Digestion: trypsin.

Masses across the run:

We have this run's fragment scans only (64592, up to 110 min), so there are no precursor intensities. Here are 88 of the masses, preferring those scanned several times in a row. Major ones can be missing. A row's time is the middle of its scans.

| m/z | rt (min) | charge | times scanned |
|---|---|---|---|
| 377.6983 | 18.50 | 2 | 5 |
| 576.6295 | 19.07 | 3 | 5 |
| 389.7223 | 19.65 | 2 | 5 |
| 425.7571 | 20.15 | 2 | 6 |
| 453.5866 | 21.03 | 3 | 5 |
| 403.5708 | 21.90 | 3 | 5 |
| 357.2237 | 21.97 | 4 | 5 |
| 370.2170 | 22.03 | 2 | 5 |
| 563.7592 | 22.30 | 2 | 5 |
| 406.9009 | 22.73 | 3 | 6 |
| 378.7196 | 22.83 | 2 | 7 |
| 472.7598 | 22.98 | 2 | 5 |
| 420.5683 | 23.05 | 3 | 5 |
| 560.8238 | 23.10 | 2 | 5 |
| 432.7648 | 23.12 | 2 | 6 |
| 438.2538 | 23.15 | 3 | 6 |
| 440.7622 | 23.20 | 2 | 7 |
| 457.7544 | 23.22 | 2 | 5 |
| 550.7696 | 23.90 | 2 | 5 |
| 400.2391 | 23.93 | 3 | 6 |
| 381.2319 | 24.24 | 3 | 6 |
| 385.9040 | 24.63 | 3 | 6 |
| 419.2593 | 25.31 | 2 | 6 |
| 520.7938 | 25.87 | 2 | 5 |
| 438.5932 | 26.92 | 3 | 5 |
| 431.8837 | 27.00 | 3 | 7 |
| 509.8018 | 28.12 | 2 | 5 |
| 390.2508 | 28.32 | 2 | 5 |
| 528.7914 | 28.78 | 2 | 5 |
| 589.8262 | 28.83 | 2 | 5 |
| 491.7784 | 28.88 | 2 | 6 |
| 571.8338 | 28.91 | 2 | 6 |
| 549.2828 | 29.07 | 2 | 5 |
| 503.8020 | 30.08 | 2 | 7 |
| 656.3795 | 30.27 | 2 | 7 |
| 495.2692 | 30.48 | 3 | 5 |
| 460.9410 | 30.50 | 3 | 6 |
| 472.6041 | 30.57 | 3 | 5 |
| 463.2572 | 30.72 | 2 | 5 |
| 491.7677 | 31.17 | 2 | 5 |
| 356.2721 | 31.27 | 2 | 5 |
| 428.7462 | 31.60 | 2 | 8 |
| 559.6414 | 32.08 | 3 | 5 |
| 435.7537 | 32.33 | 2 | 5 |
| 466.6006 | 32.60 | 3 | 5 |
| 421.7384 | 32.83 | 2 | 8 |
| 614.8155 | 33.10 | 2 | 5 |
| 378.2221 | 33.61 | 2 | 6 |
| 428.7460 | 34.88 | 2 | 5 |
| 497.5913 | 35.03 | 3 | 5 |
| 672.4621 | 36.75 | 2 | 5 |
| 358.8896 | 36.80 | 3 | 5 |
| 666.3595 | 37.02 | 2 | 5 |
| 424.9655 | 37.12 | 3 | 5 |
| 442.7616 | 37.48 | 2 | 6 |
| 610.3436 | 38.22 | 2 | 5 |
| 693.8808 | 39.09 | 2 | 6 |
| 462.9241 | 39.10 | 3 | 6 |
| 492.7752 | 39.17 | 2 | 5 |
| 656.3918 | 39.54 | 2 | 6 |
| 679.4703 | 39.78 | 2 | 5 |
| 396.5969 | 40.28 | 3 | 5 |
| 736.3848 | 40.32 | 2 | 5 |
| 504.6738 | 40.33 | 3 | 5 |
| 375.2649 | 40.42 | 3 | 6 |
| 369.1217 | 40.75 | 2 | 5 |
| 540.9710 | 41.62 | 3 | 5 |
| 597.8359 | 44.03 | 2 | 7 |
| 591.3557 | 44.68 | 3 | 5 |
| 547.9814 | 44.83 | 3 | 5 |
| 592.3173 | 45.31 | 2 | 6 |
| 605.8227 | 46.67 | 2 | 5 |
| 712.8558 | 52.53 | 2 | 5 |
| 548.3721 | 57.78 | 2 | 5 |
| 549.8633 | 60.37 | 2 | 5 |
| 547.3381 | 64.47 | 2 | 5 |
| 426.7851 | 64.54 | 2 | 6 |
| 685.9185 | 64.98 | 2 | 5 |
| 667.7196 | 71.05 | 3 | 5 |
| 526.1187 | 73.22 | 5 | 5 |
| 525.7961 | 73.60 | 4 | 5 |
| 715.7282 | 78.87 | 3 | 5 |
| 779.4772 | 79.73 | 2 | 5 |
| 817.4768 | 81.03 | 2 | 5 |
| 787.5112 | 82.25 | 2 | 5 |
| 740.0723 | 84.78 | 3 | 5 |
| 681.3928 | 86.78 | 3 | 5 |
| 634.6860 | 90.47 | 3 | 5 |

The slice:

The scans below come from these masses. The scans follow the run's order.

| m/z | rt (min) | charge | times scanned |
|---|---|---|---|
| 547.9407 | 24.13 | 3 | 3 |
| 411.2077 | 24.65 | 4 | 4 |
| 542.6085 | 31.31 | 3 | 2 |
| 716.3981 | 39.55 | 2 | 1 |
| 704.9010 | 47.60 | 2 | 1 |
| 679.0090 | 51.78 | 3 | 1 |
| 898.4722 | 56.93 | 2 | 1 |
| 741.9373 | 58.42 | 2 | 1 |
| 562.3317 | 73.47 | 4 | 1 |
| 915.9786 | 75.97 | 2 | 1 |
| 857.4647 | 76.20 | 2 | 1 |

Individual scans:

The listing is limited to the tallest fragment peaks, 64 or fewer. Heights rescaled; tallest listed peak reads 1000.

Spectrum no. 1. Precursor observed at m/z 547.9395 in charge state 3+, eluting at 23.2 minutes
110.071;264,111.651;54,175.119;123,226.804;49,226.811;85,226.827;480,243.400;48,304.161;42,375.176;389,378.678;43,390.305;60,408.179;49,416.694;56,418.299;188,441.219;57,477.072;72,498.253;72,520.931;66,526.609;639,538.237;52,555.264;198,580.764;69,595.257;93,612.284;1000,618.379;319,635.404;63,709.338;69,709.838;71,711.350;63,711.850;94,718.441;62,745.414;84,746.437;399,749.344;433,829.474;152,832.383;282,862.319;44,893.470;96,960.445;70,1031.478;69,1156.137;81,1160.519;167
Fragment ions: 175.119 = y(1) +R | 304.161 = y(2) +E | 441.219 = y(3) +H | 555.264 = y(5) +GG | 612.284 = y(6) +G | 749.344 = y(7) +H | 375.176 = y(7)++ | 418.299 = b(1) +[TMTpro]-I | 618.379 = b(3) +EA | 746.437 = b(4) +Q | 893.470 = b(5) +M[Oxidation] | 538.237 = y(5)-NH3 | 595.257 = y(6)-NH3 | 832.383 = y(8)-CH4SO | 960.445 = y(9)-CH4SO | 1031.478 = y(10)-CH4SO | 1160.519 = y(11)-CH4SO | 829.474 = b(5)-CH4SO | 390.305 = a(1) | 718.441 = a(4) | 526.609 = parent-CH4SO+++ | 110.071 = imm(H)
Possible identities:
#1 [TMTpro]-IEAQM[Oxidation]HGGGHER: 99%

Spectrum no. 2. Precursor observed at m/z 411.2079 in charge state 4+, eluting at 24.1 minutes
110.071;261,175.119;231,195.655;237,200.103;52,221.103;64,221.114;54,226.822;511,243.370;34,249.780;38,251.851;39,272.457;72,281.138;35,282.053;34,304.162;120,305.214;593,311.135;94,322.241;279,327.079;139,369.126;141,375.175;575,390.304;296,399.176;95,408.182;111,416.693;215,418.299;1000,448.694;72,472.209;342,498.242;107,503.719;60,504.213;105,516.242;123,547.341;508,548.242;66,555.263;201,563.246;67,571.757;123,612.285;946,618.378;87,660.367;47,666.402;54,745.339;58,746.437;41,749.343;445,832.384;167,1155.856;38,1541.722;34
The same neutral mass as scan 1, at another charge. Recurring here: scan 1's b(3), b(4), y(1), y(2), y(5), y(6), y(7) and y(7)++.
Fragment ions: 175.119 = y(1) +R | 304.162 = y(2) +E | 221.114 = y(3)++ +H | 498.242 = y(4) +G | 555.263 = y(5) +G | 612.285 = y(6) +G | 749.343 = y(7) +H | 375.175 = y(7)++ | 448.694 = y(8)++ +M[Oxidation] | 548.242 = y(10)++ +AQ | 418.299 = b(1) +[TMTpro]-I | 547.341 = b(2) +E | 618.378 = b(3) +A | 746.437 = b(4) +Q | 832.384 = y(8)-CH4SO | 416.693 = y(8)-CH4SO++ | 503.719 = y(9)-H2O++ | 504.213 = y(9)-NH3++ | 516.242 = y(10)-CH4SO++ | 390.304 = a(1) | 200.103 = int AQ | 110.071 = imm(H) | 305.214 = intact tag
Possible identities:
#1 [TMTpro]-IEAQM[Oxidation]HGGGHER: 99%

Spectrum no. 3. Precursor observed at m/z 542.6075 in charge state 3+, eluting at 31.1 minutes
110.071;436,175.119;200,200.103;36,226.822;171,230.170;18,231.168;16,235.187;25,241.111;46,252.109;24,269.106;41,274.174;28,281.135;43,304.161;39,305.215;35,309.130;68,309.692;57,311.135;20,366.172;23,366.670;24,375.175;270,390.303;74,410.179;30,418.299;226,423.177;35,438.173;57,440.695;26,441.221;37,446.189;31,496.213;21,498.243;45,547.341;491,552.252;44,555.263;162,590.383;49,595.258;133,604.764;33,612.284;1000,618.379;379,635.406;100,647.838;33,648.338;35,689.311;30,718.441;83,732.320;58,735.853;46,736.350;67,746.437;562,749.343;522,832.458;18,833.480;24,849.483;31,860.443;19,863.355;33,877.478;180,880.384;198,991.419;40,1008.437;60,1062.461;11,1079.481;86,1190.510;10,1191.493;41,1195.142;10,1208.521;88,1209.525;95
Relative to scan 1, this peptide measures about 16.00 Da lighter. The peaks in common include that scan's b(4), y(1), y(2), y(3), y(5), y(6), y(7) and y(7)++. Shifted by that mass: that scan's b(5) to 877.478.
Fragment ions: 175.119 = y(1) +R | 304.161 = y(2) +E | 441.221 = y(3) +H | 498.243 = y(4) +G | 555.263 = y(5) +G | 612.284 = y(6) +G | 749.343 = y(7) +H | 375.175 = y(7)++ | 880.384 = y(8) +M | 440.695 = y(8)++ | 1008.437 = y(9) +Q | 1079.481 = y(10) +A | 1208.521 = y(11) +E | 604.764 = y(11)++ | 418.299 = b(1) +[TMTpro]-I | 547.341 = b(2) +E | 618.379 = b(3) +A | 746.437 = b(4) +Q | 877.478 = b(5) +M | 241.111 = y(4)-NH3++ | 595.258 = y(6)-NH3 | 732.320 = y(7)-NH3 | 366.172 = y(7)-H2O++ | 863.355 = y(8)-NH3 | 991.419 = y(9)-NH3 | 496.213 = y(9)-NH3++ | 1062.461 = y(10)-NH3 | 1190.510 = y(11)-H2O | 1191.493 = y(11)-NH3 | 860.443 = b(5)-NH3 | 390.303 = a(1) | 590.383 = a(3) | 718.441 = a(4) | 849.483 = a(5) | 200.103 = int AQ | 252.109 = int HGG | 269.106 = int MH | 309.130 = int HGGG | 110.071 = imm(H) | 305.215 = intact tag | 1209.525 = y(11) 13C
Possible identities:
#1 [TMTpro]-IEAQMHGGGHER: 99%

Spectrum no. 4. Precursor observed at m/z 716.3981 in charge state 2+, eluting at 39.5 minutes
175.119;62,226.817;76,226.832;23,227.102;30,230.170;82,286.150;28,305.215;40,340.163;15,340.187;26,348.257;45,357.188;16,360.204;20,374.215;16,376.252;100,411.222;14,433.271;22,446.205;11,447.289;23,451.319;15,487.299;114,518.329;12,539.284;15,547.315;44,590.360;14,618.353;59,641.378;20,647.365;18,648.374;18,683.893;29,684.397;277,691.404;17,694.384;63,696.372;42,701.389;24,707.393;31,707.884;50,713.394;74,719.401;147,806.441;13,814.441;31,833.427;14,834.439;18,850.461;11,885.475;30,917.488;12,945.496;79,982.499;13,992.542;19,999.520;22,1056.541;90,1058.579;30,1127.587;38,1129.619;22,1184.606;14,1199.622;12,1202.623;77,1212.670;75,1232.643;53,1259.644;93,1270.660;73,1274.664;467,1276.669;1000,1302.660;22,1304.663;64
Fragment ions: 175.119 = y(1) +R | 374.215 = y(3) +AQ | 487.299 = y(4) +L | 713.394 = y(6) +PE | 814.441 = y(7) +T | 885.475 = y(8) +A | 999.520 = y(9) +N | 1056.541 = y(10) +G | 376.252 = b(1) +[TMTpro]-A | 433.271 = b(2) +G | 547.315 = b(3) +N | 618.353 = b(4) +A | 719.401 = b(5) +T | 945.496 = b(7) +PE | 1058.579 = b(8) +L | 1129.619 = b(9) +A | 286.150 = y(2)-NH3 | 357.188 = y(3)-NH3 | 696.372 = y(6)-NH3 | 982.499 = y(9)-NH3 | 701.389 = b(5)-H2O | 348.257 = a(1) | 590.360 = a(4) | 691.404 = a(5) | 707.393 = parent-H2O++ | 707.884 = parent-NH3++ | 340.187 = int PEL | 411.222 = int PELA | 539.284 = int PELAQ | 305.215 = intact tag
Possible identities:
#1 [TMTpro]-AGNATPELAQR: 99%

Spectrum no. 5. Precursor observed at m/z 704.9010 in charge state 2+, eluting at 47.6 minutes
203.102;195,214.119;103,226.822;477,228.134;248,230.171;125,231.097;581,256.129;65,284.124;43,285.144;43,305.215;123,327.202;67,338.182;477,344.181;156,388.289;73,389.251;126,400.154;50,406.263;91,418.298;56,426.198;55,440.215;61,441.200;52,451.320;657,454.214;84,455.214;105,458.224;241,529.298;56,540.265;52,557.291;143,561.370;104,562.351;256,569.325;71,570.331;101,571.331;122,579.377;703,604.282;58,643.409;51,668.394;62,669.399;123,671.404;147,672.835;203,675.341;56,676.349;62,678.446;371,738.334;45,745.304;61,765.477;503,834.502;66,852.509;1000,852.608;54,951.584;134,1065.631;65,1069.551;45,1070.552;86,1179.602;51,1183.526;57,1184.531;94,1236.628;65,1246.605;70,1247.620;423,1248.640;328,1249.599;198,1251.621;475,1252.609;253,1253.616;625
Fragment ions: 451.320 = y(1) +K[TMTpro] | 579.377 = y(2) +Q | 678.446 = y(3) +V | 765.477 = y(4) +S | 852.509 = y(5) +S | 951.584 = y(6) +V | 231.097 = b(2) +TE | 344.181 = b(3) +L | 458.224 = b(4) +N | 557.291 = b(5) +V | 561.370 = y(2)-H2O | 562.351 = y(2)-NH3 | 834.502 = y(5)-H2O | 440.215 = b(4)-H2O | 441.200 = b(4)-NH3 | 540.265 = b(5)-NH3 | 203.102 = a(2) | 529.298 = a(5) | 214.119 = int NV | 228.134 = int LN | 327.202 = int LNV | 305.215 = intact tag
Possible identities:
#1 TELNVSSVQK[TMTpro]: 99%

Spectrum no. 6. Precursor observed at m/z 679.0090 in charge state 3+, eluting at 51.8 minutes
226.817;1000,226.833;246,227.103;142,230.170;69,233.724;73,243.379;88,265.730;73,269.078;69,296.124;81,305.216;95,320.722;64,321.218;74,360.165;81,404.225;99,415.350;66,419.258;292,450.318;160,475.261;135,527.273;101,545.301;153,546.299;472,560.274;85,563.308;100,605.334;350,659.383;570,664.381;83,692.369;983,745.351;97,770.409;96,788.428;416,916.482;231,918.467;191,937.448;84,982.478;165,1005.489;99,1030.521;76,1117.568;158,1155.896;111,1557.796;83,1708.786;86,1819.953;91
Fragment ions: 404.225 = y(3) +TQR | 475.261 = y(4) +A | 546.299 = y(5) +A | 659.383 = y(6) +I | 788.428 = y(7) +E | 916.482 = y(8) +Q | 1030.521 = y(9) +N | 1117.568 = y(10) +S | 419.258 = b(1) +[TMTpro]-N | 605.334 = b(2) +W | 692.369 = b(3) +S | 918.467 = b(5) +PE | 1005.489 = b(6) +S | 770.409 = y(7)-H2O | 664.381 = a(3) | 227.103 = int PE | 305.216 = intact tag
Possible identities:
#1 [TMTpro]-NWSPESNQEIAATQR: 99%

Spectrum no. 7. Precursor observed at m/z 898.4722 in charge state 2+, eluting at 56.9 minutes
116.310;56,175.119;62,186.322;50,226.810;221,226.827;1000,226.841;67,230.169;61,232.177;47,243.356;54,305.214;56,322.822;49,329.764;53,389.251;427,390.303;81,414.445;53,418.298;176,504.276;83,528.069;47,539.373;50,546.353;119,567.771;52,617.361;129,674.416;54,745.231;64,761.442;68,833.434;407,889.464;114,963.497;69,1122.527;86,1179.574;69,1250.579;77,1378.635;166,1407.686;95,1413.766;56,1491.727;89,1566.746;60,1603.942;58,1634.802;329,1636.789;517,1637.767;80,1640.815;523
Fragment ions: 175.119 = y(1) +R | 389.251 = y(3) +TL | 504.276 = y(4) +D | 617.361 = y(5) +L | 833.434 = y(7) +SE | 1122.527 = y(10) +SSD | 1250.579 = y(11) +Q | 1378.635 = y(12) +Q | 418.298 = b(1) +[TMTpro]-L | 546.353 = b(2) +Q | 674.416 = b(3) +Q | 761.442 = b(4) +S | 963.497 = b(6) +SD | 1179.574 = b(8) +SE | 1407.686 = b(10) +LD | 1491.727 = b(11)-NH3 | 390.303 = a(1) | 889.464 = parent-H2O++ | 305.214 = intact tag
Possible identities:
#1 [TMTpro]-LQQSSDSELDTLR: 99%

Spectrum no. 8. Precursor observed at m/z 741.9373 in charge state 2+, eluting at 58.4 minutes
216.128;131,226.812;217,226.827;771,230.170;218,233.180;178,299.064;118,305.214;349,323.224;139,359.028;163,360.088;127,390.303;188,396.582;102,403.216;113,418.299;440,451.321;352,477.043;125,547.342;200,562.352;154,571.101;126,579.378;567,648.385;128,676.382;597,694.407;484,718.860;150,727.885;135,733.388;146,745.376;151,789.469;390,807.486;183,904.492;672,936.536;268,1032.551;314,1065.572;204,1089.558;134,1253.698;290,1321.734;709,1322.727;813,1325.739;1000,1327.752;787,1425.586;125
Fragment ions: 451.321 = y(1) +K[TMTpro] | 579.378 = y(2) +Q | 694.407 = y(3) +D | 807.486 = y(4) +I | 936.536 = y(5) +E | 1065.572 = y(6) +E | 418.299 = b(1) +[TMTpro]-L | 547.342 = b(2) +E | 676.382 = b(3) +E | 789.469 = b(4) +I | 904.492 = b(5) +D | 1032.551 = b(6) +Q | 562.352 = y(2)-NH3 | 390.303 = a(1) | 648.385 = a(3) | 305.214 = intact tag
Possible identities:
#1 [TMTpro]-LEEIDQK[TMTpro]: 99%

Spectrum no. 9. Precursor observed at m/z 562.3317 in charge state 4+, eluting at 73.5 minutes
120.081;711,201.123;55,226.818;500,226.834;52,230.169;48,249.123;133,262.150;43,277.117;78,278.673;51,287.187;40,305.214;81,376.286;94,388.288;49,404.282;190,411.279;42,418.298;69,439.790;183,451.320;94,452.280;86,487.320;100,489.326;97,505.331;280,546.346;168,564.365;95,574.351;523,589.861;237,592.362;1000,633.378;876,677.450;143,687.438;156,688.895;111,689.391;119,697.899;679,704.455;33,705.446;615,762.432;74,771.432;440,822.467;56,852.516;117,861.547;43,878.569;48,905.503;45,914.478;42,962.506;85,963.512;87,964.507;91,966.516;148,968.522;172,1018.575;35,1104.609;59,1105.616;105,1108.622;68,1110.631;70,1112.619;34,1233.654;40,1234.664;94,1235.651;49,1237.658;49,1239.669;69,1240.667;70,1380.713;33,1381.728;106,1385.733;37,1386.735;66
Fragment ions: 411.279 = y(4)++ | 878.569 = y(5) +G | 439.790 = y(5)++ | 489.326 = y(6)++ +V | 546.346 = y(7)++ +N | 589.861 = y(8)++ +S | 633.378 = y(9)++ +S | 697.899 = y(10)++ +E | 771.432 = y(11)++ +F | 404.282 = b(1) +[TMTpro]-V | 505.331 = b(2) +T | 592.362 = b(3) +S | 705.446 = b(4) +I | 852.516 = b(5) +F | 861.547 = y(5)-NH3 | 688.895 = y(10)-H2O++ | 689.391 = y(10)-NH3++ | 762.432 = y(11)-H2O++ | 487.320 = b(2)-H2O | 574.351 = b(3)-H2O | 687.438 = b(4)-H2O | 376.286 = a(1) | 564.365 = a(3) | 677.450 = a(4) | 201.123 = int SI | 249.123 = int FE-CO | 277.117 = int FE | 120.081 = imm(F) | 305.214 = intact tag
Possible identities:
#1 [TMTpro]-VTSIFESSNVGTLK[TMTpro]R: 99%

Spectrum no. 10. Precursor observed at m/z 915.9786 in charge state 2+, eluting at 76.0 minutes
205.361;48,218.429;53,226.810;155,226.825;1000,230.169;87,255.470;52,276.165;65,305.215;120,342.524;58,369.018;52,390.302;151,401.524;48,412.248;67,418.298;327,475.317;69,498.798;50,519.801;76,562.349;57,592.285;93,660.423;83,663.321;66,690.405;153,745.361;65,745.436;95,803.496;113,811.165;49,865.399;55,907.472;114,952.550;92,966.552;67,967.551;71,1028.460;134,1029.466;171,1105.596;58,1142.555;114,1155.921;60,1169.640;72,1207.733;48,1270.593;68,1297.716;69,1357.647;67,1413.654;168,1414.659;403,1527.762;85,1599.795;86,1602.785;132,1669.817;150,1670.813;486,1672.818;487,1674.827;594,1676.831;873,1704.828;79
Fragment ions: 276.165 = y(2) +TR | 592.285 = y(5) +GMQ | 663.321 = y(6) +A | 865.399 = y(8) +AM | 1028.460 = y(9) +Y | 1413.654 = y(13) | 418.298 = b(1) +[TMTpro]-L | 475.317 = b(2) +G | 562.349 = b(3) +S | 690.405 = b(4) +Q | 803.496 = b(5) +I | 966.552 = b(6) +Y | 390.302 = a(1) | 305.215 = intact tag | 967.551 = b(6) 13C | 1029.466 = y(9) 13C
Possible identities:
#1 [TMTpro]-LGSQIYAMAGMQTR: 99%

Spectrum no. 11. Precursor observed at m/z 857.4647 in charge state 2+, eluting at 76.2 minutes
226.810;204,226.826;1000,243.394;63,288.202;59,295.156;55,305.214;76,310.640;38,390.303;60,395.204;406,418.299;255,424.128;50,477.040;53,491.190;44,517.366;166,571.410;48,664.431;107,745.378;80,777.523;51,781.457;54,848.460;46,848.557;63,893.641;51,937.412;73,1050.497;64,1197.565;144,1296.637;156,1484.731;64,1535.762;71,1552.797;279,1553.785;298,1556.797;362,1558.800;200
Fragment ions: 395.204 = y(3) +GYR | 937.412 = y(8) | 1050.497 = y(9) +L | 1197.565 = y(10) +F | 1296.637 = y(11) +V | 418.299 = b(1) +[TMTpro]-L | 517.366 = b(2) +V | 664.431 = b(3) +F | 777.523 = b(4) +L | 848.557 = b(5) +A | 390.303 = a(1) | 848.460 = parent-H2O++ | 305.214 = intact tag
Possible identities:
#1 [TMTpro]-LVFLAQNNDGYR: 99%

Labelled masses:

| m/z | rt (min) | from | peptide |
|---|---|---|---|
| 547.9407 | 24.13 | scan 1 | [TMTpro]-IEAQM[Oxidation]HGGGHER |
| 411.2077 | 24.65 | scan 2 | [TMTpro]-IEAQM[Oxidation]HGGGHER |
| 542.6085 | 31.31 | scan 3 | [TMTpro]-IEAQMHGGGHER |
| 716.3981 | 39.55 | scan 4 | [TMTpro]-AGNATPELAQR |
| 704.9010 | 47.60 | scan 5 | TELNVSSVQK[TMTpro] |
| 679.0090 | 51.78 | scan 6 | [TMTpro]-NWSPESNQEIAATQR |
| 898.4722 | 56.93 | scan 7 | [TMTpro]-LQQSSDSELDTLR |
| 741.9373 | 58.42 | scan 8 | [TMTpro]-LEEIDQK[TMTpro] |
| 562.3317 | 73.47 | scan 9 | [TMTpro]-VTSIFESSNVGTLK[TMTpro]R |
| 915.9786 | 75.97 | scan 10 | [TMTpro]-LGSQIYAMAGMQTR |
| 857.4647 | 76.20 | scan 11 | [TMTpro]-LVFLAQNNDGYR |